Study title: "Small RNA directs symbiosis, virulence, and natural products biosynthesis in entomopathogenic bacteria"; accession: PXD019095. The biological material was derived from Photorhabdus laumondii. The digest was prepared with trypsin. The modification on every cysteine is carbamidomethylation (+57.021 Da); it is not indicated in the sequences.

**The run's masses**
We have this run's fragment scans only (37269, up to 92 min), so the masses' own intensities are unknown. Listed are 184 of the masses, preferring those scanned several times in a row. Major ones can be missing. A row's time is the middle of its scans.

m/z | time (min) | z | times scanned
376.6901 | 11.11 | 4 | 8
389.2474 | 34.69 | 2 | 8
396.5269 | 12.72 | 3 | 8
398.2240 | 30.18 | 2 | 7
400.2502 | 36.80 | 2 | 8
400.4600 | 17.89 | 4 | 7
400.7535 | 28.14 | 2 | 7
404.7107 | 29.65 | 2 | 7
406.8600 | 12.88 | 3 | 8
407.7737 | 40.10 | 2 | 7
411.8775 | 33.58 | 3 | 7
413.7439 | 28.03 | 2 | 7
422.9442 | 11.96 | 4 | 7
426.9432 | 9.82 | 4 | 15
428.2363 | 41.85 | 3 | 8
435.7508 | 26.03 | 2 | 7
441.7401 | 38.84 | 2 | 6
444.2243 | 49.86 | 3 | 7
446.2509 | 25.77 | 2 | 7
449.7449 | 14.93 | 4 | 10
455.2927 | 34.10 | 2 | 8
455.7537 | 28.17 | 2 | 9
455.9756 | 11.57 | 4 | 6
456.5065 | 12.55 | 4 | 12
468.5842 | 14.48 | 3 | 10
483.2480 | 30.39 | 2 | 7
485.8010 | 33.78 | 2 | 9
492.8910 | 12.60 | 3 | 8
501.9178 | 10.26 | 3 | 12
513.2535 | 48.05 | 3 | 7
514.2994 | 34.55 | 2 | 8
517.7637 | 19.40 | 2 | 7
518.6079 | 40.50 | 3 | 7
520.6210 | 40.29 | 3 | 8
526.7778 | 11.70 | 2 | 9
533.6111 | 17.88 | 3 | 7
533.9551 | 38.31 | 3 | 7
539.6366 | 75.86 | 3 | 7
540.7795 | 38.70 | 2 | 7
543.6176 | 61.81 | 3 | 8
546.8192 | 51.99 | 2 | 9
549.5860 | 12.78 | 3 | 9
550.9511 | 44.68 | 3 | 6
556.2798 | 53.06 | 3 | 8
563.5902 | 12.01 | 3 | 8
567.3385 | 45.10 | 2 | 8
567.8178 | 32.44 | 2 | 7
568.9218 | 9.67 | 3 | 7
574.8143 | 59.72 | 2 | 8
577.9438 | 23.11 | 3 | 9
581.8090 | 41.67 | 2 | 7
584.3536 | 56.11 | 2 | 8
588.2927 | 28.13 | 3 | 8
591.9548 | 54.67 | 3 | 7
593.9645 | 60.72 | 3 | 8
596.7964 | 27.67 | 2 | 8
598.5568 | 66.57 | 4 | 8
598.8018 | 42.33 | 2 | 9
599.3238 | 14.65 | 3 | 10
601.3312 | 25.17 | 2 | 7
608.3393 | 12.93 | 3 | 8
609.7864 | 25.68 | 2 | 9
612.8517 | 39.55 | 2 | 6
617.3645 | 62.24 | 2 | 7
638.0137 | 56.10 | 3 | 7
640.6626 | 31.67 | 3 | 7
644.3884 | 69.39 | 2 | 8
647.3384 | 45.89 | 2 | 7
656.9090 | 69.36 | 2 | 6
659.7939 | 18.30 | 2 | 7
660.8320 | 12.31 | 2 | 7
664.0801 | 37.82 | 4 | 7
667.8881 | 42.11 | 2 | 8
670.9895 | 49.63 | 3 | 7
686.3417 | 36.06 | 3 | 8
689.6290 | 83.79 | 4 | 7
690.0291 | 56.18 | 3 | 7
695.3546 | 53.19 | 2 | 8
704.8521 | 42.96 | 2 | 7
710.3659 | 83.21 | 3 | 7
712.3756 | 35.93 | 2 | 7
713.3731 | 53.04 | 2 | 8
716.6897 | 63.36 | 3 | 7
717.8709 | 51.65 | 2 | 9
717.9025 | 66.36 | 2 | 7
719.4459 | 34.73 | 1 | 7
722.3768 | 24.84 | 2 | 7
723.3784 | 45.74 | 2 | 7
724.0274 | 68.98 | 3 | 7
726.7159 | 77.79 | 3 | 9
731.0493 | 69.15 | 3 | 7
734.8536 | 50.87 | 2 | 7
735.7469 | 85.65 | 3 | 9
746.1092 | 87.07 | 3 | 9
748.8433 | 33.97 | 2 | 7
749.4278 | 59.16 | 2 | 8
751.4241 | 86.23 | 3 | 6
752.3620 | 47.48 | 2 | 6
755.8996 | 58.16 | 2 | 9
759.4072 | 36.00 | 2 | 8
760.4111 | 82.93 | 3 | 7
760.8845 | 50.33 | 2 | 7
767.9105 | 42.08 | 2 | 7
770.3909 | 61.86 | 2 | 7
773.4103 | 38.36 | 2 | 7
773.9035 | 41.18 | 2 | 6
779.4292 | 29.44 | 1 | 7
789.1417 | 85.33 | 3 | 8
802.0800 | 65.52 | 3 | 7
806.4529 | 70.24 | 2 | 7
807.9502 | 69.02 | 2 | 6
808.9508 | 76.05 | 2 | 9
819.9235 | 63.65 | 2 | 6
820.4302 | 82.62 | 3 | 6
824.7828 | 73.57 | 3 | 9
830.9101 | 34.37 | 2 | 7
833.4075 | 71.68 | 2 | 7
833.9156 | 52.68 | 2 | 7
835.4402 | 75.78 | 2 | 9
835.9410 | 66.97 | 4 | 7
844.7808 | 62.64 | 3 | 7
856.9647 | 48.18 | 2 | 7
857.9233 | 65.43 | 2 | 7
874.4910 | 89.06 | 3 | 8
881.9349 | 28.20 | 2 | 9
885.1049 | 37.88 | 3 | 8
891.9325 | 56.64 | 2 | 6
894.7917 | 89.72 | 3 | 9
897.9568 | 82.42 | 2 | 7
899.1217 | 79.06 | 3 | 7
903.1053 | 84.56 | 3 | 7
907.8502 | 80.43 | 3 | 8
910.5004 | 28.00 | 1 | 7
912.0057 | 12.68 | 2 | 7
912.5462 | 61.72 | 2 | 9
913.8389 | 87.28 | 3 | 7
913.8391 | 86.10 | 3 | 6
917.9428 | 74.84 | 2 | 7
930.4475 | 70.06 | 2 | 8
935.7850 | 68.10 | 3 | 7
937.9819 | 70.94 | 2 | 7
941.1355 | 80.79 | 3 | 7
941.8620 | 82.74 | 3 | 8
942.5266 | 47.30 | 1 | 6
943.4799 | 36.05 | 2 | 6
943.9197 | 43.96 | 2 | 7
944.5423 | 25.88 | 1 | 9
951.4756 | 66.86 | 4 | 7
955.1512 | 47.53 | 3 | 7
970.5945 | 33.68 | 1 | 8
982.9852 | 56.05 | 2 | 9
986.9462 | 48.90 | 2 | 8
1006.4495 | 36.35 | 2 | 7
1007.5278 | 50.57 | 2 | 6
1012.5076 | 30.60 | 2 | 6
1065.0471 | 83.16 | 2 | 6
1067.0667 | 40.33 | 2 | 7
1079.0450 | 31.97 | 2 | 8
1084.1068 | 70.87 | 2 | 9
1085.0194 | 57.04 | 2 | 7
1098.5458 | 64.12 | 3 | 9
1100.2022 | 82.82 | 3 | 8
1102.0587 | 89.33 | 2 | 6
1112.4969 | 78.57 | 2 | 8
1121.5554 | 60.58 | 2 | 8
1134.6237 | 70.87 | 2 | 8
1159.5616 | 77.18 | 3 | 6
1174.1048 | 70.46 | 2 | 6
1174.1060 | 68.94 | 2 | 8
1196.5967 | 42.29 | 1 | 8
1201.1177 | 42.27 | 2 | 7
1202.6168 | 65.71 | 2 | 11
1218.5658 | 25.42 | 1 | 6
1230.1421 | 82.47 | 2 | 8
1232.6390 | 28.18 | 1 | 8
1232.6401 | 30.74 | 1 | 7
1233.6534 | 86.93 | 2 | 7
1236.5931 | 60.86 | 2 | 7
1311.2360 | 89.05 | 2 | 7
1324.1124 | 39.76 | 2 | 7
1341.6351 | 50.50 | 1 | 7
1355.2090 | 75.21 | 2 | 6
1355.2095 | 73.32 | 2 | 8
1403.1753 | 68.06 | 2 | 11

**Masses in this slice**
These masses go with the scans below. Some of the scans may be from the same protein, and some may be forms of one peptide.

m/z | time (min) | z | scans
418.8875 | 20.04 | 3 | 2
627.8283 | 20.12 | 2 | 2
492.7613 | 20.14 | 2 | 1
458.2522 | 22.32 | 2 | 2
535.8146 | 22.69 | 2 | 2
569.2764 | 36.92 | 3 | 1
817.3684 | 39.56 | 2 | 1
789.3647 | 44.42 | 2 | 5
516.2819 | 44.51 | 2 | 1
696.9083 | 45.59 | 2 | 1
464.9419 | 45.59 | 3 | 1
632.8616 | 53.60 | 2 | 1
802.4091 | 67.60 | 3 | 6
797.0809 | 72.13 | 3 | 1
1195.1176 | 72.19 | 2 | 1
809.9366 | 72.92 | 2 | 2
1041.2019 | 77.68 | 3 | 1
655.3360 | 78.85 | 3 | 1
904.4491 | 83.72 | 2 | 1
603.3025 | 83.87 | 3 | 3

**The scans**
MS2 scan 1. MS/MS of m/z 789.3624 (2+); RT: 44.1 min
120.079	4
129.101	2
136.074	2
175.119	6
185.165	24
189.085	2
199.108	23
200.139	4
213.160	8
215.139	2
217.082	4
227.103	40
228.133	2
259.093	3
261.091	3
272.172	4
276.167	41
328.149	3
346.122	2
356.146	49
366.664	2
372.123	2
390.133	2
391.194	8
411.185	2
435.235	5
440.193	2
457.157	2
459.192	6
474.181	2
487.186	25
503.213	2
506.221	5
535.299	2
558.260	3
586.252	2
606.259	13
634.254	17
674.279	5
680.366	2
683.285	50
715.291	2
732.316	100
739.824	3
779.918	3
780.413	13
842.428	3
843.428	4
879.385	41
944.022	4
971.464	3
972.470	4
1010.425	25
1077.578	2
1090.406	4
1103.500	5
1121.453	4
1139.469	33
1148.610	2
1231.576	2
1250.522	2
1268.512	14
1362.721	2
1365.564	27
Candidate sequences:
#1 VLPEEMFPEDDTR | very strong, 99%
Assigned peaks: y(6) at 732.316 | y(11)(2+) at 683.285 | int PEE at 356.146 | y(7) at 879.385 | y(2) at 276.167 | int PE at 227.103 | y(9) at 1139.469 | y(11) at 1365.564 | y(8) at 1010.425 | int PEEM at 487.186 | a(2) at 185.165 | int PE-28 at 199.108 | int PEEMF at 634.254 | y(10) at 1268.512 | b(2) at 213.160 | y(3) at 391.194 | y(1) at 175.119 | y(4) at 506.221 | y(11)-18(2+) at 674.279 | int DT at 217.082 | y(9)-18 at 1121.453 | immonium F at 120.079 | int EM at 261.091 | y(12)(2+) at 739.824 | int EE at 259.093 | int EEM at 390.133 | int PEDD at 457.157 | y(6)(2+) at 366.664 | int EEM-18 at 372.123 | y(6)-17 at 715.291 | int DT-28 at 189.085 | y(7)(2+) at 440.193

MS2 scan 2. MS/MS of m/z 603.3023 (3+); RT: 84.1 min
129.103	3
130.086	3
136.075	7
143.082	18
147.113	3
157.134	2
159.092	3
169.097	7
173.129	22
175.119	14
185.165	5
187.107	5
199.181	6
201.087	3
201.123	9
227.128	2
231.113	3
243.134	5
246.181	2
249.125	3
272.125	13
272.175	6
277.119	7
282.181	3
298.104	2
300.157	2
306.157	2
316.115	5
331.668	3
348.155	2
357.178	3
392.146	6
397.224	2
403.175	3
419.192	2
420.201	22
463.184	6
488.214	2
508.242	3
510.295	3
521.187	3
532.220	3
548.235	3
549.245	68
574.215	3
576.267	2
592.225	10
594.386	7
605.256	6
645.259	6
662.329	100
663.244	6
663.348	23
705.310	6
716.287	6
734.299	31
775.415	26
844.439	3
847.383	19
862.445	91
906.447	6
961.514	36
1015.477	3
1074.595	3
Candidate sequences:
#1 AAEFEDAIVSILENMR | very strong, 99%
Assigned peaks: y(5) at 662.329 | y(7) at 862.445 | y(4) at 549.245 | y(8) at 961.514 | b(7) at 734.299 | y(6) at 775.415 | int SI-28 at 173.129 | y(3) at 420.201 | b(8) at 847.383 | b(2) at 143.082 | y(1) at 175.119 | b(3) at 272.125 | int SI at 201.123 | int EF at 277.119 | int VS-18 at 169.097 | int FED at 392.146 | b(7)-18 at 716.287 | int FEDA at 463.184 | int EDA at 316.115 | int LE at 243.134 | int VS at 187.107 | y(9) at 1074.595 | int LEN at 357.178 | y(4)-17 at 532.220 | int EF-28 at 249.125 | y(7)-18 at 844.439 | int AE at 201.087 | int EFED at 521.187 | y(5)(2+) at 331.668 | y(3)-17 at 403.175 | b(10)-18 at 1015.477 | b(5) at 548.235 | b(4) at 419.192 | y(2) at 306.157 | int DAI at 300.157 | int EDA-18 at 298.104 | int LENM at 488.214 | int AEF at 348.155

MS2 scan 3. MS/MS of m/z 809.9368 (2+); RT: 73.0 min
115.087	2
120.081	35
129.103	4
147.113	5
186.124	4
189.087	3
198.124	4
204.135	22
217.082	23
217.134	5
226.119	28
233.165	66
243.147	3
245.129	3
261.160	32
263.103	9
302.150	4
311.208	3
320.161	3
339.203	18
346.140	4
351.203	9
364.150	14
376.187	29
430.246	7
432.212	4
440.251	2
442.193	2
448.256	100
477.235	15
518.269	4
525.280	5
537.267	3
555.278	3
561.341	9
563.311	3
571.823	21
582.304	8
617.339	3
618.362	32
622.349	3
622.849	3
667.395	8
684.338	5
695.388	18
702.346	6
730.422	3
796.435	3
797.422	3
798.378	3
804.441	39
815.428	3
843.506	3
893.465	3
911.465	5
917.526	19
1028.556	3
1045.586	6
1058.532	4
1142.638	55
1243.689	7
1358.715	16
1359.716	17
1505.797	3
Candidate sequences:
#1 IFDTPQIWGLPFGK | very strong, 99%
Assigned peaks: y(4) at 448.256 | a(2) at 233.165 | y(10) at 1142.638 | y(7) at 804.441 | immonium F at 120.081 | b(2) at 261.160 | y(6) at 618.362 | b(3) at 376.187 | int PQ at 226.119 | int DT at 217.082 | y(2) at 204.135 | y(10)(2+) at 571.823 | y(8) at 917.526 | int PQI at 339.203 | int PQIWGL at 695.388 | y(12) M+1 at 1359.716 | y(12) at 1358.715 | b(4) at 477.235 | int FDT at 364.150 | int FD at 263.103 | y(3) at 351.203 | y(5) at 561.341 | int PQIWG at 582.304 | y(11) at 1243.689 | y(4)-18 at 430.246 | y(9) at 1045.586 | b(6) at 702.346 | y(1) at 147.113 | int PQIW at 525.280 | int PF-28 at 217.134 | b(6)-18 at 684.338 | y(1)-18 at 129.103 | int FDT-18 at 346.140 | b(9) at 1058.532 | y(2)-18 at 186.124 | int PQ-28 at 198.124 | int PFG at 302.150 | int DT-28 at 189.087 | y(10)-17(2+) at 563.311 | b(7)-18 at 797.422 | b(2)-18 at 243.147 | y(9)-17 at 1028.556 | int PF at 245.129 | y(11)(2+) M+1 at 622.849 | b(7) at 815.428 | y(11)(2+) at 622.349 | int TPQI at 440.251 | int DTPQ at 442.193

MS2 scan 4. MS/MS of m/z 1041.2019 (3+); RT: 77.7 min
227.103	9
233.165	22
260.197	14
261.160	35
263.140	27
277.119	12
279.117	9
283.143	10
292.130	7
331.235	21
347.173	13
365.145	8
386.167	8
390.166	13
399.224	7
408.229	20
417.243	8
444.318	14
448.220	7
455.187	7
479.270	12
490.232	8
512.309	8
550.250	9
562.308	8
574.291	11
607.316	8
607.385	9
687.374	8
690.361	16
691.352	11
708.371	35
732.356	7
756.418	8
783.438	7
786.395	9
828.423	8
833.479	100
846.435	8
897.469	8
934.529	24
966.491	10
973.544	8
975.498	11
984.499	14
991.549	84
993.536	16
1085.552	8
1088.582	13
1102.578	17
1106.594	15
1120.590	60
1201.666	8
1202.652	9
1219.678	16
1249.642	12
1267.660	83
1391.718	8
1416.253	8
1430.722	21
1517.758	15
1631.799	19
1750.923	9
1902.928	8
Candidate sequences:
#1 FLFAQTPTSLLN(+0.98)GVNSYFEGTPEYLALK | strong, 90%
Assigned peaks: y(7) at 833.479 | y(9) at 991.549 | y(11) at 1267.660 | y(10) at 1120.590 | b(2) at 261.160 | b(6) at 708.371 | y(8) at 934.529 | a(2) at 233.165 | y(12) at 1430.722 | y(3) at 331.235 | b(3) at 408.229 | y(14) at 1631.799 | y(10)-18 at 1102.578 | b(11) at 1219.678 | b(6)-18 at 690.361 | b(10) at 1106.594 | y(13) at 1517.758 | y(4) at 444.318 | y(2) at 260.197 | int FAQ at 347.173 | b(10)-18 at 1088.582 | int PEY at 390.166 | b(4) at 479.270 | int FE at 277.119 | y(11)-18 at 1249.642 | int PEYLA at 574.291 | b(9)-18 at 975.498 | b(6)-17 at 691.352 | y(5) at 607.385 | int PE at 227.103 | b(11)-17 at 1202.652 | int PEYLAL at 687.374 | y(17) at 1902.928 | b(11)-18 at 1201.666 | y(9)-18 at 973.544 | int PTSLL at 512.309 | int NSY at 365.145 | y(7)(2+) at 417.243 | int N(+0.98)GVN at 386.167 | b(13) at 1391.718 | int PTSL at 399.224 | int FAQT at 448.220

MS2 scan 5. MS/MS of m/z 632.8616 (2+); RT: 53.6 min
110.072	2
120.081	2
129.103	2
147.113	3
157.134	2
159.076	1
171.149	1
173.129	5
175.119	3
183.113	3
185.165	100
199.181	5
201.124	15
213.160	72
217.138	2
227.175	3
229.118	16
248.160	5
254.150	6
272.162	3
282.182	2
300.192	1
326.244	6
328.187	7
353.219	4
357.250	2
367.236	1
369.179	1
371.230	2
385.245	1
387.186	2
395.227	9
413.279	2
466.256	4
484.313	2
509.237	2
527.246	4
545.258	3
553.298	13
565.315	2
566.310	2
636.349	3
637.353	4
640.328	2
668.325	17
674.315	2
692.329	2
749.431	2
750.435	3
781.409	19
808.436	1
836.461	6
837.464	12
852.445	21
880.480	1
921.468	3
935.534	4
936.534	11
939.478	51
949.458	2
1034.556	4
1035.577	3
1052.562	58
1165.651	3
Candidate sequences:
#1 VILSAIDSAFTK | very strong, 99%
Assigned peaks: a(2) at 185.165 | b(2) at 213.160 | y(10) at 1052.562 | y(9) at 939.478 | y(8) at 852.445 | y(7) at 781.409 | y(6) at 668.325 | int LS at 201.124 | y(5) at 553.298 | y(3) at 395.227 | b(3) at 326.244 | int LSA-18 at 254.150 | y(2) at 248.160 | int LS-28 at 173.129 | int IL-28 at 199.181 | y(10)-18 at 1034.556 | int LSA at 272.162 | y(1) at 147.113 | y(9)-18 at 921.468 | int LS-18 at 183.113 | int IL at 227.175 | y(11) at 1165.651 | int SAID at 387.186 | immonium F at 120.081 | y(1)-18 at 129.103 | b(4) at 413.279 | b(5) at 484.313 | int ILSA at 385.245 | int SA at 159.076
Looks chimeric with: DLVVSLAYQVR (2+), giving y(1) at 175.119 | b(2) at 229.118 | b(3) at 328.187 | y(4) at 565.315 | y(5) at 636.349 | y(6) at 749.431 | y(7) at 836.461 | y(8) at 935.534

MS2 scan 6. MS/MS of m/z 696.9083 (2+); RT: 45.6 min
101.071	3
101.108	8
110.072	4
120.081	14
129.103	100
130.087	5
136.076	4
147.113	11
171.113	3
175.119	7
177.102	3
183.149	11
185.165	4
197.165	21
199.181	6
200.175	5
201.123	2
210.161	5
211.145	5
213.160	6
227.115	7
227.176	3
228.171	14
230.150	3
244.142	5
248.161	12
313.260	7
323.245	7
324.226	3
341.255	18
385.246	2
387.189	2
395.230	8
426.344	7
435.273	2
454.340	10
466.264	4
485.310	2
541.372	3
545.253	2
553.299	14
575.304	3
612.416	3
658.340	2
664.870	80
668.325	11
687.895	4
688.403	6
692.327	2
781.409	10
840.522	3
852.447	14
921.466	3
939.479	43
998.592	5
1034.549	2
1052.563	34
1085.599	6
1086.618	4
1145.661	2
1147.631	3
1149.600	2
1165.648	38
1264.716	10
Relative to scan 5, the neutral mass is about 128.09 Da heavier. The peaks in common include scan 5's y(3), y(5), y(6), y(7), y(8), y(9), y(10) and y(11). Shifted by that mass: that scan's b(2) to 341.255 (b(3) here), b(3) to 454.340 (b(4) here), b(4) to 541.372 (b(5) here).
Candidate sequences:
#1 KVILSAIDSAFTK | very strong, 99%
Assigned peaks: y(1)-18 at 129.103 | y(9) at 939.479 | y(11) at 1165.648 | y(10) at 1052.563 | b(3) at 341.255 | b(2) at 228.171 | y(5) at 553.299 | y(8) at 852.447 | immonium F at 120.081 | y(2) at 248.161 | y(6) at 668.325 | y(1) at 147.113 | y(12) at 1264.716 | y(7) at 781.409 | b(4) at 454.340 | y(3) at 395.230 | a(1) at 101.108 | a(3) at 313.260 | a(4) at 426.344 | b(3)-18 at 323.245 | int IL-28 at 199.181 | int VI at 213.160 | b(2)-18 at 210.161 | b(2)-17 at 211.145 | a(2) at 200.175 | b(10) at 998.592 | y(1)-17 at 130.087 | y(4) at 466.264 | int VI-28 at 185.165 | b(3)-17 at 324.226 | int IL at 227.176 | b(5) at 541.372 | y(9)-18 at 921.466 | b(8) at 840.522 | y(2)-18 at 230.150 | y(11)-18 at 1147.631 | int ILSA at 385.246 | int LS at 201.123 | int SAID at 387.189 | y(10)-18 at 1034.549 | b(11) at 1145.661

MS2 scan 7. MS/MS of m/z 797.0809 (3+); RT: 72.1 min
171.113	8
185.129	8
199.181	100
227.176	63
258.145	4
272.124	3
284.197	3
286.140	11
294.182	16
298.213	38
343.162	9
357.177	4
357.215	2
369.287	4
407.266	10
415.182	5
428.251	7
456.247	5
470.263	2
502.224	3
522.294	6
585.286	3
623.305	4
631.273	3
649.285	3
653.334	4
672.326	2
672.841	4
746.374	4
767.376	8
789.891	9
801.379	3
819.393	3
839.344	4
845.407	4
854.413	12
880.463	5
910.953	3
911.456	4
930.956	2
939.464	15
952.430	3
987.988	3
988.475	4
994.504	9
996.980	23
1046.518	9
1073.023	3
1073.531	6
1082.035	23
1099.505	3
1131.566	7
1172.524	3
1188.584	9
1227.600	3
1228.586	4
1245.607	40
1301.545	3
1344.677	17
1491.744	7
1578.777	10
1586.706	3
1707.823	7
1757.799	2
Candidate sequences:
#1 IIAVDGIESFVGGHNLNMDLFK | very strong, 99%
Assigned peaks: a(2) at 199.181 | b(2) at 227.176 | y(11) at 1245.607 | b(3) at 298.213 | y(20)(2+) at 1082.035 | y(18)(2+) at 996.980 | y(12) at 1344.677 | y(2) at 294.182 | y(17)(2+) at 939.464 | y(15)(2+) at 854.413 | int AVD at 286.140 | y(14) at 1578.777 | y(3) at 407.266 | y(14)(2+) at 789.891 | y(19)(2+) at 1046.518 | y(10) at 1188.584 | y(8) at 994.504 | int AVDG at 343.162 | y(6) at 767.376 | int AV at 171.113 | int IA at 185.129 | y(13) at 1491.744 | y(15) at 1707.823 | y(9) at 1131.566 | y(20)-18(2+) M+1 at 1073.531 | y(4) at 522.294 | y(7) at 880.463 | int DGIE at 415.182 | y(12)(2+) at 672.841 | y(18)-17(2+) at 988.475 | y(5) at 653.334 | y(13)(2+) at 746.374 | y(15)-18(2+) at 845.407 | y(16)(2+) M+1 at 911.456 | y(11)-17 at 1228.586 | y(11)(2+) at 623.305 | int VDG at 272.124 | int IAV at 284.197 | y(16)(2+) at 910.953 | y(11)-18 at 1227.600 | y(20)-18(2+) at 1073.023 | y(17)-17(2+) at 930.956

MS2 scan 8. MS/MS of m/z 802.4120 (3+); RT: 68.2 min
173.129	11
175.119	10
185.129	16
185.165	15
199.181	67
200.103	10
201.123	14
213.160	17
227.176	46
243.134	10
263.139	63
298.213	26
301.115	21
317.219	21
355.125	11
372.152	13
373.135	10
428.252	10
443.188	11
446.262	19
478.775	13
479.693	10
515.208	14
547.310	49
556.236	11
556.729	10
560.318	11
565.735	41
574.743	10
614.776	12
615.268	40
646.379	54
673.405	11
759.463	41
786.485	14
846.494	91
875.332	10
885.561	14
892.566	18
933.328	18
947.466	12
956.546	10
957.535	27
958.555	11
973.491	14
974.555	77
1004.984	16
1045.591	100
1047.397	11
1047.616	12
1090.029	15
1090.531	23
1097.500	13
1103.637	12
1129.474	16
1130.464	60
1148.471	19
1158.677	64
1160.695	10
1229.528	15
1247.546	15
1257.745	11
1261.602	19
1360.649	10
Compared with scan 7, the neutral mass is about 15.99 Da heavier. Shared peaks include that scan's b(2) and b(3). Moved by the same mass, divided by the ion's charge: that scan's y(11) to 1261.602, y(17)(2+) to 947.466, y(18)(2+) to 1004.984, y(20)(2+) to 1090.029.
Candidate sequences:
#1 IIAVDGIESFVGGHNLNM(+15.99)DLFK | strong, 90%
Assigned peaks: a(2) at 199.181 | b(2) at 227.176 | b(3) at 298.213 | y(20)(2+) M+1 at 1090.531 | y(11) at 1261.602 | y(18)(2+) at 1004.984 | y(20)(2+) at 1090.029 | y(17)(2+) at 947.466
Looks chimeric with: ANDAAGDGTTTATVLAQSIVTEGLK (3+), giving b(3) at 301.115 | y(3) at 317.219 | b(4) at 372.152 | b(5) at 443.188 | y(4) at 446.262 | y(5) at 547.310 | y(6) at 646.379 | y(7) at 759.463 | y(8) at 846.494 | y(9) at 974.555 | y(10) at 1045.591 | y(11) at 1158.677 | y(12) at 1257.745

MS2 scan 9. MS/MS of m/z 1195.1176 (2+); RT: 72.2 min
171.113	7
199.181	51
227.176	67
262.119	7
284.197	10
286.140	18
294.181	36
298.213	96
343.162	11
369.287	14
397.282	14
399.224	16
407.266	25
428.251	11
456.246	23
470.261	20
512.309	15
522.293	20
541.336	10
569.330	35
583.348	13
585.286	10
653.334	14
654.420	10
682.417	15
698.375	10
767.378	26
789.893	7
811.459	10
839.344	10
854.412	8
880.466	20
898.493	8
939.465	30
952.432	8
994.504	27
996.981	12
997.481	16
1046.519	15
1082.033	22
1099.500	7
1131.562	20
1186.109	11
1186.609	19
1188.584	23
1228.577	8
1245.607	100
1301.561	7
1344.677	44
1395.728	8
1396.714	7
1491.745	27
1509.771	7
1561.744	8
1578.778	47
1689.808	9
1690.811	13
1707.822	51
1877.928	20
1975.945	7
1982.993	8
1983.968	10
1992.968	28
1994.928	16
Same neutral mass as scan 7, at another charge and at about the same time. Recurring here: that scan's y(14), y(14)(2+), y(15), y(15)(2+), y(17)(2+), y(18)(2+), y(19)(2+) and y(20)(2+).
Candidate sequences:
#1 IIAVDGIESFVGGHNLNMDLFK | very strong, 99%
Assigned peaks: y(11) at 1245.607 | b(3) at 298.213 | b(2) at 227.176 | y(15) at 1707.822 | a(2) at 199.181 | y(14) at 1578.778 | y(12) at 1344.677 | y(2) at 294.181 | b(6) at 569.330 | y(17)(2+) at 939.465 | y(18) at 1992.968 | y(8) at 994.504 | y(13) at 1491.745 | y(6) at 767.378 | y(3) at 407.266 | y(10) at 1188.584 | y(20)(2+) at 1082.033 | y(7) at 880.466 | y(9) at 1131.562 | y(4) at 522.293 | y(17) at 1877.928 | parent-17(2+) at 1186.609 | int AVD at 286.140 | int IAVD at 399.224 | y(18)(2+) M+1 at 997.481 | b(5) at 512.309 | y(19)(2+) at 1046.519 | b(7) at 682.417 | b(4) at 397.282 | y(5) at 653.334 | a(4) at 369.287 | y(15)-18 M+1 at 1690.811 | y(18)(2+) at 996.981 | int AVDG at 343.162 | parent-18(2+) at 1186.109 | a(7) at 654.420 | a(6) at 541.336 | int IAV at 284.197 | b(8) at 811.459 | b(14)(2+) at 698.375 | y(15)-18 at 1689.808 | y(14)-17 at 1561.744 | y(11)-17 at 1228.577 | y(15)(2+) at 854.412 | b(14) at 1395.728 | b(9) at 898.493 | b(15) at 1509.771 | b(14) M+1 at 1396.714 | y(14)(2+) at 789.893 | int AV at 171.113

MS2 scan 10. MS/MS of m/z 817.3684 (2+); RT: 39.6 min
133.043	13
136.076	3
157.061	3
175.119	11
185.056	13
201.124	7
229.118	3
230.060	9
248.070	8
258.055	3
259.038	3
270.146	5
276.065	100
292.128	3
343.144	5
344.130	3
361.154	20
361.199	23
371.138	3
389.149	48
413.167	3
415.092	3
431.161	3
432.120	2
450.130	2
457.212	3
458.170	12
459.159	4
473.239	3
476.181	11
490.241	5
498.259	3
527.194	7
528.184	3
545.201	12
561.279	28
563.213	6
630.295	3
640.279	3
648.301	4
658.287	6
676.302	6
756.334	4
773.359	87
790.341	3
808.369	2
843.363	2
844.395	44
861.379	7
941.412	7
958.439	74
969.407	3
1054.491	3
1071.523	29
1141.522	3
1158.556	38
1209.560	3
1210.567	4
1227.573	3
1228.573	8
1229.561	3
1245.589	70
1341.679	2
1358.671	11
Candidate sequences:
#1 CDISSLNAPDAEWR | very strong, 99%
Assigned peaks: b(2) at 276.065 | y(6) at 773.359 | b(9) at 958.439 | y(11) at 1245.589 | b(3) at 389.149 | y(7) at 844.395 | y(10) at 1158.556 | y(9) at 1071.523 | y(4) at 561.279 | y(2) at 361.199 | a(3) at 361.154 | a(1) at 133.043 | b(4)-18 at 458.170 | b(5)-18 at 545.201 | y(1) at 175.119 | y(12) at 1358.671 | b(4) at 476.181 | a(2) at 248.070 | b(8) at 861.379 | b(9)-17 at 941.412 | int IS at 201.124 | b(5) at 563.213 | b(6)-18 at 658.287 | b(6) at 676.302 | y(3) at 490.241 | y(6)-17 at 756.334 | a(6) at 648.301 | y(11)-18 at 1227.573 | b(2)-18 at 258.055 | b(3)-18 at 371.138 | b(7) at 790.341 | int PDAE at 413.167 | y(10)-17 at 1141.522 | y(9)-17 at 1054.491 | int DI at 229.118 | parent-18(2+) at 808.369 | b(8)-18 at 843.363

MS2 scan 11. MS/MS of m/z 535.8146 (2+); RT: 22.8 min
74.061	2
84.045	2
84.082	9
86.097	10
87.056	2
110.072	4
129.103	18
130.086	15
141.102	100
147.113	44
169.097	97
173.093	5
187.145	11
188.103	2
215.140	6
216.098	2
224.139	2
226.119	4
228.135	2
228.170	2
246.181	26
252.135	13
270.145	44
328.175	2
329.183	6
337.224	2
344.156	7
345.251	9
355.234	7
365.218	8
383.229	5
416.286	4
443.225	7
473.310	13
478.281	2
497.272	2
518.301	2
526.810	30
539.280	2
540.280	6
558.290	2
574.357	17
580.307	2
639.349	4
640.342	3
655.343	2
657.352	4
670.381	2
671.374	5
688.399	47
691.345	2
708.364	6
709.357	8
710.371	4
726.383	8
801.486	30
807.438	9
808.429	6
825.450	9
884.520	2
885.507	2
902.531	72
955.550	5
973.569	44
Candidate sequences:
#1 PATLNTGAVVK | strong, 90%
Assigned peaks: a(2) at 141.102 | b(2) at 169.097 | y(9) at 902.531 | y(7) at 688.399 | y(1) at 147.113 | y(10) at 973.569 | b(3) at 270.145 | y(8) at 801.486 | parent-18(2+) at 526.810 | y(2) at 246.181 | y(1)-18 at 129.103 | y(6) at 574.357 | y(1)-17 at 130.086 | b(3)-18 at 252.135 | y(5) at 473.310 | int TL-28 at 187.145 | immonium L/I at 86.097 | immonium K-17 at 84.082 | b(9) at 825.450 | y(3) at 345.251 | b(9)-18 at 807.438 | b(4)-18 at 365.218 | b(8) at 726.383 | b(8)-17 at 709.357 | int NTGA at 344.156 | a(4) at 355.234 | b(8)-18 at 708.364 | int TLN at 329.183 | b(9)-18 M+1 at 808.429 | int TL at 215.140 | b(4) at 383.229 | y(10)-18 at 955.550 | y(7)-17 at 671.374 | int AT at 173.093 | y(4) at 416.286 | b(8)-17 M+1 at 710.371 | y(10)-18(2+) at 478.281 | b(5) at 497.272 | int NT at 216.098 | int LN at 228.135 | immonium T at 74.061 | b(7) at 655.343 | y(2)-18 at 228.170 | b(6)-18 at 580.307 | int NT-28 at 188.103 | y(9)-18 at 884.520 | immonium N at 87.056 | y(9)-17 at 885.507

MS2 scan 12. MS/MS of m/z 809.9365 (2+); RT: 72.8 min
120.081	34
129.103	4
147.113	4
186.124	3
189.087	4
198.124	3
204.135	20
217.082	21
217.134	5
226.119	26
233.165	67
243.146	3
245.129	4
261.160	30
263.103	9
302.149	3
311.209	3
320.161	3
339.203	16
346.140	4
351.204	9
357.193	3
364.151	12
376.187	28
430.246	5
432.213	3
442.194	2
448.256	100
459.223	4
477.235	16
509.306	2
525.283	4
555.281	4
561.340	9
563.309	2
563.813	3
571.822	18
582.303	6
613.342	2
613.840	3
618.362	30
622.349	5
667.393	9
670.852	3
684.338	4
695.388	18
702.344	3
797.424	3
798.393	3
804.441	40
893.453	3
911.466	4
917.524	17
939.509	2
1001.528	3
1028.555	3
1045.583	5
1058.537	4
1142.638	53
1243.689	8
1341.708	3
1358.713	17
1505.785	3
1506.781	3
The same precursor as scan 3 and at about the same time. Shared peaks include that scan's y(7), y(8), y(9), y(10), y(10)(2+), y(11), y(11)(2+) and y(12).
Candidate sequences:
#1 IFDTPQIWGLPFGK | very strong, 99%
Assigned peaks: y(4) at 448.256 | a(2) at 233.165 | y(10) at 1142.638 | y(7) at 804.441 | immonium F at 120.081 | y(6) at 618.362 | b(2) at 261.160 | b(3) at 376.187 | int PQ at 226.119 | int DT at 217.082 | y(2) at 204.135 | int PQIWGL at 695.388 | y(10)(2+) at 571.822 | y(8) at 917.524 | y(12) at 1358.713 | int PQI at 339.203 | b(4) at 477.235 | int FDT at 364.151 | int FD at 263.103 | y(3) at 351.204 | y(5) at 561.340 | y(11) at 1243.689 | int PQIWG at 582.303 | y(4)-18 at 430.246 | int PF-28 at 217.134 | y(9) at 1045.583 | y(11)(2+) at 622.349 | y(1)-18 at 129.103 | int PF at 245.129 | y(1) at 147.113 | int FDT-18 at 346.140 | int DT-28 at 189.087 | b(6)-18 at 684.338 | b(9) at 1058.537 | int PQIW at 525.283 | b(4)-18 at 459.223 | b(7)-18 at 797.424 | int PQ-28 at 198.124 | int PFG at 302.149 | y(13) M+1 at 1506.781 | y(9)-17 at 1028.555 | y(13) at 1505.785 | b(6) at 702.344 | y(10)-17(2+) M+1 at 563.813 | y(11)-18(2+) M+1 at 613.840 | y(2)-18 at 186.124 | int IWG at 357.193 | y(12)-18(2+) at 670.852 | y(11)-18(2+) at 613.342 | y(10)-17(2+) at 563.309 | int DTPQ at 442.194

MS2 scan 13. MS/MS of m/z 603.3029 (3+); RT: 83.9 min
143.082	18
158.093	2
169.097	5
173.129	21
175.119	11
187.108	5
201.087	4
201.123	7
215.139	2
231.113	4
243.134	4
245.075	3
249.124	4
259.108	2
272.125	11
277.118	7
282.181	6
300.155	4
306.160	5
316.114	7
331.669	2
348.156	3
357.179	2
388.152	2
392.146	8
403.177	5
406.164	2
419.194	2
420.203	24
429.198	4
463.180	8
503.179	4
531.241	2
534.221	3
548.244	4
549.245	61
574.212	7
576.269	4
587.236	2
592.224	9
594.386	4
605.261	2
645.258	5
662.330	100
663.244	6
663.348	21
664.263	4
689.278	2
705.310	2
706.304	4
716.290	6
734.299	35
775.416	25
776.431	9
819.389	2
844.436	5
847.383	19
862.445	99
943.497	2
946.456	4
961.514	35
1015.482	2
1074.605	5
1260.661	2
Same precursor as scan 2 and at about the same time. Shared peaks include scan 2's y(3), y(4), y(5), y(5)(2+), y(6), y(7), y(8) and y(9).
Candidate sequences:
#1 AAEFEDAIVSILENMR | very strong, 99%
Assigned peaks: y(5) at 662.330 | y(7) at 862.445 | y(4) at 549.245 | b(7) at 734.299 | y(8) at 961.514 | y(6) at 775.416 | y(3) at 420.203 | int SI-28 at 173.129 | b(8) at 847.383 | b(2) at 143.082 | b(3) at 272.125 | y(1) at 175.119 | y(6) M+1 at 776.431 | int FED at 392.146 | int FEDA at 463.180 | int EF at 277.118 | int EDA at 316.114 | int SI at 201.123 | b(7)-18 at 716.290 | int VS at 187.108 | b(6)-18 at 645.258 | y(7)-18 at 844.436 | y(9) at 1074.605 | y(3)-17 at 403.177 | y(2) at 306.160 | int VS-18 at 169.097 | int LE at 243.134 | a(7) at 706.304 | int EF-28 at 249.124 | int EDAI at 429.198 | b(9) at 946.456 | int DAI at 300.155 | int AE at 201.087 | int AEF at 348.156 | int ED at 245.075 | a(8) at 819.389 | y(11) at 1260.661 | b(4) at 419.194 | b(10)-18 at 1015.482 | int LE-28 at 215.139 | y(4)-18 at 531.241 | int EFE-18 at 388.152 | int LEN at 357.179 | y(8)-18 at 943.497 | y(1)-17 at 158.093 | int EFE at 406.164 | y(5)(2+) at 331.669 | int EF-18 at 259.108

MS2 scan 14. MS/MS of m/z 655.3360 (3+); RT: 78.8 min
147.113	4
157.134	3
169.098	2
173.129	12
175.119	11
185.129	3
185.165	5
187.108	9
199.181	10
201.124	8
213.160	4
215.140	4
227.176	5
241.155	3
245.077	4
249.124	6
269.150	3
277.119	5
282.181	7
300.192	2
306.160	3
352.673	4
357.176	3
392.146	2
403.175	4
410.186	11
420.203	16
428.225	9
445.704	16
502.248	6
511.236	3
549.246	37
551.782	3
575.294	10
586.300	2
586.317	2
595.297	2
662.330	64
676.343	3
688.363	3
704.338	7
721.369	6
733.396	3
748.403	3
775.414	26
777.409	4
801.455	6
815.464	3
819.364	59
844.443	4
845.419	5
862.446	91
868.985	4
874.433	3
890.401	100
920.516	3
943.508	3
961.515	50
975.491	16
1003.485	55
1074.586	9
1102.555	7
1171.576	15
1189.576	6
Against scan 13, this peptide measures about 156.10 Da heavier. Shared peaks include scan 13's y(1), y(2), y(3), y(4), y(5), y(6), y(7) and y(8). Moved by the same mass: that scan's b(3) to 428.225 (b(4) here), b(4) to 575.294 (b(5) here), b(7) to 890.401 (b(8) here), b(8) to 1003.485 (b(9) here), b(9) to 1102.555 (b(10) here).
Candidate sequences:
#1 RAAEFEDAIVSILENMR | very strong, 99%
Assigned peaks: b(8) at 890.401 | y(7) at 862.446 | y(5) at 662.330 | b(7) at 819.364 | b(9) at 1003.485 | y(8) at 961.515 | y(4) at 549.246 | y(6) at 775.414 | b(8)(2+) at 445.704 | y(3) at 420.203 | a(9) at 975.491 | b(11)-18 at 1171.576 | int SI-28 at 173.129 | b(7)(2+) at 410.186 | y(1) at 175.119 | b(5) at 575.294 | int IL-28 at 199.181 | b(4) at 428.225 | int VS at 187.108 | int SI at 201.124 | b(6) at 704.338 | b(10) at 1102.555 | int IVS-18 at 282.181 | b(9)(2+) at 502.248 | b(11) at 1189.576 | int EF-28 at 249.124 | int EF at 277.119 | int IV-28 at 185.165 | int IL at 227.176 | y(7)-17 at 845.419 | y(3)-17 at 403.175 | int ED at 245.077 | int IV at 213.160 | b(6)(2+) at 352.673 | y(7)-18 at 844.443 | int LEN at 357.176 | y(2) at 306.160 | y(8)-18 at 943.508 | int AI-28 at 157.134 | a(6) at 676.343 | b(10)(2+) at 551.782 | int AI at 185.129 | b(11)(2+) at 595.297 | int VS-18 at 169.098 | int FED at 392.146 | int IVS at 300.192

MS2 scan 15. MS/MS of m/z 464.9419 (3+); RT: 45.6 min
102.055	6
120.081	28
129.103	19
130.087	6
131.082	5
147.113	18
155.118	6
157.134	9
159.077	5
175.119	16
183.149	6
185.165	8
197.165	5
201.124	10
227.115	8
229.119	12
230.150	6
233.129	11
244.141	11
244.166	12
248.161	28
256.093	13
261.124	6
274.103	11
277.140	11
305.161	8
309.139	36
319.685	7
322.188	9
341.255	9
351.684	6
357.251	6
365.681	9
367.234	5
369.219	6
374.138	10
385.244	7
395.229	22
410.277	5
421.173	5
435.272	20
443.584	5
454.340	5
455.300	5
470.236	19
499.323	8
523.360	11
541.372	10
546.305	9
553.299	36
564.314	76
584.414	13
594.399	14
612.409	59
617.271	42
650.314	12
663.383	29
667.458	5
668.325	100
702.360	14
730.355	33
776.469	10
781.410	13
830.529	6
The same neutral mass as scan 6, at another charge and at about the same time. Shared peaks include scan 6's b(4), b(5), y(1), y(2), y(3), y(5), y(6) and y(7).
Candidate sequences:
#1 KVILSAIDSAFTK | very strong, 99%
Assigned peaks: y(6) at 668.325 | b(6) at 612.409 | y(5) at 553.299 | immonium F at 120.081 | y(2) at 248.161 | y(3) at 395.229 | y(1)-18 at 129.103 | y(1) at 147.113 | b(6)-18 at 594.399 | int DSA-18 at 256.093 | a(6) at 584.414 | y(7) at 781.410 | int ID at 229.119 | y(6)-18 at 650.314 | b(5)-18 at 523.360 | int DSA at 274.103 | int LS at 201.124 | b(5) at 541.372 | b(3) at 341.255 | int ILSA at 385.244 | y(2)-18 at 230.150 | y(1)-17 at 130.087 | b(4) at 454.340 | int DSAF at 421.173 | int SA at 159.077 | int SA-28 at 131.082

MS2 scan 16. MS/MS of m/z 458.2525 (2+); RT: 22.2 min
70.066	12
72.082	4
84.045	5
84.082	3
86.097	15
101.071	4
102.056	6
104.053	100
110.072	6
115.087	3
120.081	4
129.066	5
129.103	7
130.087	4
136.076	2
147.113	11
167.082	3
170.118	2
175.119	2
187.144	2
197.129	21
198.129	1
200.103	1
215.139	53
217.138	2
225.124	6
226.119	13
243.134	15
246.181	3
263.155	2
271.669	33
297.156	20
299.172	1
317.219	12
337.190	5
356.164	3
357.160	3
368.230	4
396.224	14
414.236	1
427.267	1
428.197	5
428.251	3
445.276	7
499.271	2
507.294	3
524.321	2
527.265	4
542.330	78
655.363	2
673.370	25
Candidate sequences:
#1 EIMPQAVK | very strong, 99%
Assigned peaks: immonium M at 104.053 | y(5) at 542.330 | a(2) at 215.139 | y(5)(2+) at 271.669 | y(6) at 673.370 | int PQA at 297.156 | b(2) at 243.134 | immonium L/I at 86.097 | int PQAV at 396.224 | int PQ at 226.119 | y(3) at 317.219 | immonium P at 70.066 | y(1) at 147.113 | y(4) at 445.276 | y(1)-18 at 129.103 | a(1) at 102.056 | b(2)-18 at 225.124 | int MPQA at 428.197 | y(6)(2+) at 337.190 | immonium E-18 at 84.045 | immonium V at 72.082 | y(1)-17 at 130.087 | immonium Q at 101.071 | b(3)-18 at 356.164 | immonium K-17 at 84.082 | y(2) at 246.181 | y(4)-17 at 428.251 | int MPQ at 357.160 | y(5)-17(2+) at 263.155 | y(4)-18 at 427.267 | int QAV at 299.172 | int QA at 200.103

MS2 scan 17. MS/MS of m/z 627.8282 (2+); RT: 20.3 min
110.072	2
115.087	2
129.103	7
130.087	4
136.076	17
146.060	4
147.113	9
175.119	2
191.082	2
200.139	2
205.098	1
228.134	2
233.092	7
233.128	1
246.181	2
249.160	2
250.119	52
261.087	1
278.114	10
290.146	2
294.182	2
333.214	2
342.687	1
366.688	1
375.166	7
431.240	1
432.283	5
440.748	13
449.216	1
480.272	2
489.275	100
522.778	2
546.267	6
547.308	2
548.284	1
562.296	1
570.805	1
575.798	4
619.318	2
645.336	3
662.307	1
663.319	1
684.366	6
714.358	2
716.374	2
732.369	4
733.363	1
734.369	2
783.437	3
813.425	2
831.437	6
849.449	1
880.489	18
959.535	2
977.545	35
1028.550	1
Candidate sequences:
#1 NYPPVHDVSVK | very strong, 99%
Assigned peaks: y(9)(2+) at 489.275 | a(2) at 250.119 | y(9) at 977.545 | y(8) at 880.489 | immonium Y at 136.076 | y(8)(2+) at 440.748 | b(2) at 278.114 | y(1) at 147.113 | b(3) at 375.166 | y(1)-18 at 129.103 | b(10)-17(2+) at 546.267 | y(6) at 684.366 | y(4) at 432.283 | y(1)-17 at 130.087 | y(7) at 783.437 | int PPVHDV at 645.336 | immonium H at 110.072 | y(9)-18 at 959.535 | y(9)-18(2+) at 480.272 | y(3) at 333.214 | y(2) at 246.181 | int PPV at 294.182 | parent-17(2+) at 619.318 | y(5) at 547.308 | y(10)(2+) at 570.805 | int PVHDV at 548.284 | int PPVH at 431.240 | y(10)-17(2+) at 562.296 | b(2)-17 at 261.087 | y(6)(2+) at 342.687 | int PVHD at 449.216

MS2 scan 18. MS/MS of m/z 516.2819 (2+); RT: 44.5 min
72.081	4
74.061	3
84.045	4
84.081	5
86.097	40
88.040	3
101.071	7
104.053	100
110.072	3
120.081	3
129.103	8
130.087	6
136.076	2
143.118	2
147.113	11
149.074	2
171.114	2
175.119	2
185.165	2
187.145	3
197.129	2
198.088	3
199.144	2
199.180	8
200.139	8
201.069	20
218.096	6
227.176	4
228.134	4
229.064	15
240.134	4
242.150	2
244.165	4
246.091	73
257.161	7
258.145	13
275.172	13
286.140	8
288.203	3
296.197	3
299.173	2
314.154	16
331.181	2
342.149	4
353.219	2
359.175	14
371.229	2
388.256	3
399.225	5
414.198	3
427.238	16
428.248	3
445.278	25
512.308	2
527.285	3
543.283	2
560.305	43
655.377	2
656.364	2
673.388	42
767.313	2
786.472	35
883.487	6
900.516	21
Candidate sequences:
#1 MNLLDGLQK | very strong, 99%
Assigned peaks: immonium M at 104.053 | b(2) at 246.091 | y(5) at 560.305 | y(6) at 673.388 | immonium L/I at 86.097 | y(7) at 786.472 | y(4) at 445.278 | y(8) at 900.516 | b(2)-17 at 229.064 | b(3) at 359.175 | y(2) at 275.172 | y(2)-17 at 258.145 | y(1) at 147.113 | y(1)-18 at 129.103 | int LDG at 286.140 | int LL-28 at 199.180 | int NL-28 at 200.139 | y(2)-18 at 257.161 | immonium Q at 101.071 | y(8)-17 at 883.487 | a(2) at 218.096 | y(1)-17 at 130.087 | immonium K-17 at 84.081 | int LLDG at 399.225 | int NL at 228.134 | b(3)-17 at 342.149 | int LL at 227.176 | immonium Q-17 at 84.045 | y(4)-17 at 428.248 | y(3) at 388.256 | int DGLQ at 414.198 | immonium D at 88.040 | y(3)-17 at 371.229 | y(5)-17 at 543.283 | int GLQ at 299.173 | a(3) at 331.181 | y(6)-17 at 656.364 | int LQ at 242.150 | int GL-28 at 143.118 | int GL at 171.114 | y(6)-18 at 655.377

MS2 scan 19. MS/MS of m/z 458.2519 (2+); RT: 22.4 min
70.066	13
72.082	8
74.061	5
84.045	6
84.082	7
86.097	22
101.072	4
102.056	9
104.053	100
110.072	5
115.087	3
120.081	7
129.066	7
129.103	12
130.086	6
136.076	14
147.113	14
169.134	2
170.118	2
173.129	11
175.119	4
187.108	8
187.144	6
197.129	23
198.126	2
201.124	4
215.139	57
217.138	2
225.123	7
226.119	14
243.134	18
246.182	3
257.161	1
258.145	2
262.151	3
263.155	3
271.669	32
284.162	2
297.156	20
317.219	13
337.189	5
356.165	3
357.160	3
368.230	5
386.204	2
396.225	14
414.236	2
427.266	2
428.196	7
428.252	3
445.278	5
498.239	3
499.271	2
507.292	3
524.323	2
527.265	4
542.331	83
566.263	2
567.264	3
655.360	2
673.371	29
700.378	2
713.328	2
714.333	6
Same precursor as scan 16 and at about the same time. The peaks in common include that scan's y(1), y(2), y(3), y(4), y(5), y(5)(2+), y(6) and y(6)(2+).
Candidate sequences:
#1 EIMPQAVK | very strong, 99%
Assigned peaks: immonium M at 104.053 | y(5) at 542.331 | a(2) at 215.139 | y(5)(2+) at 271.669 | y(6) at 673.371 | immonium L/I at 86.097 | int PQA at 297.156 | b(2) at 243.134 | int PQAV at 396.225 | y(1) at 147.113 | int PQ at 226.119 | y(3) at 317.219 | immonium P at 70.066 | y(1)-18 at 129.103 | a(1) at 102.056 | immonium V at 72.082 | b(2)-18 at 225.123 | immonium K-17 at 84.082 | int MPQA at 428.196 | immonium E-18 at 84.045 | y(1)-17 at 130.086 | y(6)(2+) at 337.189 | y(4) at 445.278 | immonium Q at 101.072 | b(3)-18 at 356.165 | y(5)-17(2+) at 263.155 | y(2) at 246.182 | y(4)-17 at 428.252 | int MPQ at 357.160 | y(4)-18 at 427.266 | int PQ-28 at 198.126

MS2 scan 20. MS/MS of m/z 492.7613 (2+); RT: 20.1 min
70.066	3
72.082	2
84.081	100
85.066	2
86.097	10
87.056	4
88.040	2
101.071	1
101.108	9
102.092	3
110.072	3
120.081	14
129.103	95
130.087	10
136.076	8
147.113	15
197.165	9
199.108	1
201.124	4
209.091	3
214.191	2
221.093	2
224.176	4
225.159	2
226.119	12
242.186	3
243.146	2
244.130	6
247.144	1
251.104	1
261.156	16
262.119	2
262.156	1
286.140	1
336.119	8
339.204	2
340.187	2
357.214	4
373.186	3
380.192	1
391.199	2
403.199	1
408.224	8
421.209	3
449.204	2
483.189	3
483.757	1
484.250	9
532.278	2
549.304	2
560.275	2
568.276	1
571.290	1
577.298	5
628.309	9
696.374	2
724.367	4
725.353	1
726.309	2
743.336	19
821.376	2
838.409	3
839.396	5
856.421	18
Candidate sequences:
#1 KLDGYFNK | very strong, 99%
Assigned peaks: immonium K-17 at 84.081 | y(1)-18 at 129.103 | y(6) at 743.336 | y(7) at 856.421 | y(2) at 261.156 | y(1) at 147.113 | immonium F at 120.081 | immonium L/I at 86.097 | y(1)-17 at 130.087 | y(5) at 628.309 | a(1) at 101.108 | parent-17(2+) at 484.250 | int DGY at 336.119 | y(3) at 408.224 | immonium Y at 136.076 | y(2)-17 at 244.130 | b(5) at 577.298 | y(7)-17 at 839.396 | immonium N at 87.056 | b(3) at 357.214 | b(6) at 724.367 | b(2)-18 at 224.176 | b(2) at 242.186 | int DGYF at 483.189 | b(7) at 838.409 | a(6) at 696.374 | b(2)-17 at 225.159 | a(5) at 549.304 | a(2) at 214.191 | y(2)-18 at 243.146 | b(7)-17 at 821.376 | b(5)-17 at 560.275 | y(6)-17 at 726.309 | int FN at 262.119 | y(3)-17 at 391.199 | int GY at 221.093 | int LDGY at 449.204 | b(3)-18 at 339.204 | b(3)-17 at 340.187 | immonium D at 88.040 | y(4) at 571.290 | b(4)-17(2+) at 199.108 | y(2) M+1 at 262.156 | int LDG at 286.140 | parent-18(2+) at 483.757

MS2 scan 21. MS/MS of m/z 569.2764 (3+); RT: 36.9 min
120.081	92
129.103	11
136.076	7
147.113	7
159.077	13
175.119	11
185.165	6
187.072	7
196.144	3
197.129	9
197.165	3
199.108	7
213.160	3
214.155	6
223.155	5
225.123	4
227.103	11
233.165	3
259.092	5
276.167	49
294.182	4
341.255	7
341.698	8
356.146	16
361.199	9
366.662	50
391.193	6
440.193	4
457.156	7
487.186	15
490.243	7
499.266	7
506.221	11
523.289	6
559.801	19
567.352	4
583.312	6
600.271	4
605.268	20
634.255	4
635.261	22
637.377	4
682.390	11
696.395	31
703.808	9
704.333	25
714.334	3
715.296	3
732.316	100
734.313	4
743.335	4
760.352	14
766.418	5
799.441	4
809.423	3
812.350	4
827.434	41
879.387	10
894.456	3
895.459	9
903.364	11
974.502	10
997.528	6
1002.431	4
Against scan 1, this peptide measures about 128.10 Da heavier. Recurring here: that scan's y(1), y(2), y(3), y(4), y(6), y(6)(2+), y(7) and y(7)(2+). Moved by the same mass: that scan's b(2) to 341.255 (b(3) here).
Candidate sequences:
#1 KVLPEEMFPEDDTR | very strong, 99%
Assigned peaks: y(6) at 732.316 | immonium F at 120.081 | y(6)(2+) at 366.662 | y(2) at 276.167 | b(7) at 827.434 | b(6) at 696.395 | y(5) at 635.261 | int PEE at 356.146 | int PEEM at 487.186 | int PE at 227.103 | y(4) at 506.221 | y(1) at 175.119 | y(7) at 879.387 | b(8) at 974.502 | int PEDD at 457.156 | int PE-28 at 199.108 | b(3) at 341.255 | int VL-28 at 185.165 | y(3) at 391.193 | int EE at 259.092 | b(5) at 567.352 | y(7)(2+) at 440.193 | a(7) at 799.441 | int PEEMF at 634.255 | b(7)-18 at 809.423 | y(6)-17 at 715.296 | int VL at 213.160

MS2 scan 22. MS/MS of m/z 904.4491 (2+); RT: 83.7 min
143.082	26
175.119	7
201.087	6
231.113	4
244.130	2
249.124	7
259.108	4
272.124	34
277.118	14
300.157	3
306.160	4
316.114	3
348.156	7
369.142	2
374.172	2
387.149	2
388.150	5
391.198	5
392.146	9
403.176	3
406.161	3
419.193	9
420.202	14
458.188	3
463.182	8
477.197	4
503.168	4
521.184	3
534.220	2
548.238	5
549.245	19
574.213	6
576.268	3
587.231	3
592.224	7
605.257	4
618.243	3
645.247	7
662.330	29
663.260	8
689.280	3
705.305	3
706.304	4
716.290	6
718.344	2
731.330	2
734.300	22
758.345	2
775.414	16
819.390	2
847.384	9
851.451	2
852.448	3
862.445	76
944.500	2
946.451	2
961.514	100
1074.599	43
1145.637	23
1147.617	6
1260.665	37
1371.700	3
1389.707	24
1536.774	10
Same neutral mass as scan 2, in a different charge state and at about the same time. Shared peaks include that scan's y(2), y(3), y(4), y(5), y(6), y(7), y(8) and y(9).
Candidate sequences:
#1 AAEFEDAIVSILENMR | very strong, 99%
Assigned peaks: y(8) at 961.514 | y(7) at 862.445 | y(9) at 1074.599 | y(11) at 1260.665 | b(3) at 272.124 | y(5) at 662.330 | b(2) at 143.082 | y(12) at 1389.707 | y(10) at 1145.637 | b(7) at 734.300 | y(4) at 549.245 | y(6) at 775.414 | y(3) at 420.202 | int EF at 277.118 | y(13) at 1536.774 | int FED at 392.146 | b(8) at 847.384 | b(4) at 419.193 | b(6) at 663.260 | int FEDA at 463.182 | b(6)-18 at 645.247 | y(1) at 175.119 | int AEF at 348.156 | int EF-28 at 249.124 | int AE at 201.087 | b(7)-18 at 716.290 | a(4) at 391.198 | b(5) at 548.238 | int EFE-18 at 388.150 | int EF-18 at 259.108 | int AEFE at 477.197 | y(2) at 306.160 | a(7) at 706.304 | int EDA at 316.114 | int DAI at 300.157 | int EFED at 521.184 | y(3)-17 at 403.176 | y(12)-18 at 1371.700 | int EFE at 406.161 | a(8) at 819.390 | a(3) at 244.130 | b(9) at 946.451

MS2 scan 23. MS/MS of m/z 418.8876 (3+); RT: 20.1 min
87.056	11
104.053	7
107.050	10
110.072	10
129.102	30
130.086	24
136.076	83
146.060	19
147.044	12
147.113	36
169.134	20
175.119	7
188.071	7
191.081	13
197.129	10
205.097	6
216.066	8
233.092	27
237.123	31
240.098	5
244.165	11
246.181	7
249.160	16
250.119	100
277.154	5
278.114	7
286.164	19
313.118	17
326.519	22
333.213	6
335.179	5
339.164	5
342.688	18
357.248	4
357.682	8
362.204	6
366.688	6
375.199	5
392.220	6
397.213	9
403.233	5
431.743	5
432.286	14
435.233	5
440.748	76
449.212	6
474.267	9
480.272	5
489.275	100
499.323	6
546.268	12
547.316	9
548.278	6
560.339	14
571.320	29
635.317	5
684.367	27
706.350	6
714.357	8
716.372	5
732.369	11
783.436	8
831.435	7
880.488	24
Same neutral mass as scan 17, in a different charge state and at about the same time. Shared peaks include scan 17's y(3), y(4), y(6), y(6)(2+), y(7), y(8), y(8)(2+) and y(9)(2+).
Candidate sequences:
#1 NYPPVHDVSVK | very strong, 99%
Assigned peaks: y(9)(2+) at 489.275 | a(2) at 250.119 | immonium Y at 136.076 | y(8)(2+) at 440.748 | y(1) at 147.113 | y(1)-18 at 129.102 | y(6) at 684.367 | y(1)-17 at 130.086 | y(8) at 880.488 | y(9)(3+) at 326.519 | int PV-28 at 169.134 | y(6)(2+) at 342.688 | y(4) at 432.286 | int PPVHD at 546.268 | a(1) at 87.056 | immonium H at 110.072 | int PV at 197.129 | y(7) at 783.436 | y(2) at 246.181 | b(2) at 278.114 | y(7)(2+) at 392.220 | y(3) at 333.213 | int PVHD at 449.212 | int PVHDV at 548.278 | int PVHDVS at 635.317 | y(8)-18(2+) at 431.743 | y(9)-18(2+) at 480.272

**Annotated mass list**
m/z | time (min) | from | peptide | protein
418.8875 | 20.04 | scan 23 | NYPPVHDVSVK | Phospholipase (A0A6L9JGH1)
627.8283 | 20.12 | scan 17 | NYPPVHDVSVK | Phospholipase (A0A6L9JGH1)
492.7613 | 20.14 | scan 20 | KLDGYFNK | Phospholipase (A0A6L9JGH1)
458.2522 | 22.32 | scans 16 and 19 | EIMPQAVK | Phospholipase (A0A6L9JGH1)
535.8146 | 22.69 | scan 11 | PATLNTGAVVK | -
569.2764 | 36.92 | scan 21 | KVLPEEMFPEDDTR | Phospholipase (A0A6L9JGH1)
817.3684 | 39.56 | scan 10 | CDISSLNAPDAEWR | Phospholipase (A0A6L9JGH1)
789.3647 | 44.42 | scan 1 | VLPEEMFPEDDTR | Phospholipase (A0A6L9JGH1)
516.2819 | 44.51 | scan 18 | MNLLDGLQK | Phospholipase (A0A6L9JGH1)
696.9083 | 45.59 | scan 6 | KVILSAIDSAFTK | Phospholipase (A0A6L9JGH1)
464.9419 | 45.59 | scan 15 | KVILSAIDSAFTK | Phospholipase (A0A6L9JGH1)
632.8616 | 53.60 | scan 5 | VILSAIDSAFTK | Phospholipase (A0A6L9JGH1)
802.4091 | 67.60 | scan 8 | IIAVDGIESFVGGHNLNM(+15.99)DLFK | Phospholipase (A0A6L9JGH1)
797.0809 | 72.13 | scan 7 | IIAVDGIESFVGGHNLNMDLFK | Phospholipase (A0A6L9JGH1)
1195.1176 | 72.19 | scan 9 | IIAVDGIESFVGGHNLNMDLFK | Phospholipase (A0A6L9JGH1)
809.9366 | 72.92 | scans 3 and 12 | IFDTPQIWGLPFGK | Phospholipase (A0A6L9JGH1)
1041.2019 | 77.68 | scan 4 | FLFAQTPTSLLN(+0.98)GVNSYFEGTPEYLALK | Phospholipase (A0A6L9JGH1)
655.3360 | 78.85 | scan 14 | RAAEFEDAIVSILENMR | Phospholipase (A0A6L9JGH1)
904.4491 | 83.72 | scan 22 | AAEFEDAIVSILENMR | Phospholipase (A0A6L9JGH1)
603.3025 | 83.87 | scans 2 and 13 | AAEFEDAIVSILENMR | Phospholipase (A0A6L9JGH1)

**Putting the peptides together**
- Scans 1, 2, 3, 4, 5, 6, 7, 8, 9, 10, 12, 13, 14, 15, 16, 17, 18, 19, 20, 21, 22 and 23: 14 peptides of Phospholipase (GPY51_04505, A0A6L9JGH1). These scans cover residues 1-17, 26-64, 67-93, 105-132, 171-184 and 192-224 of its 573 residues.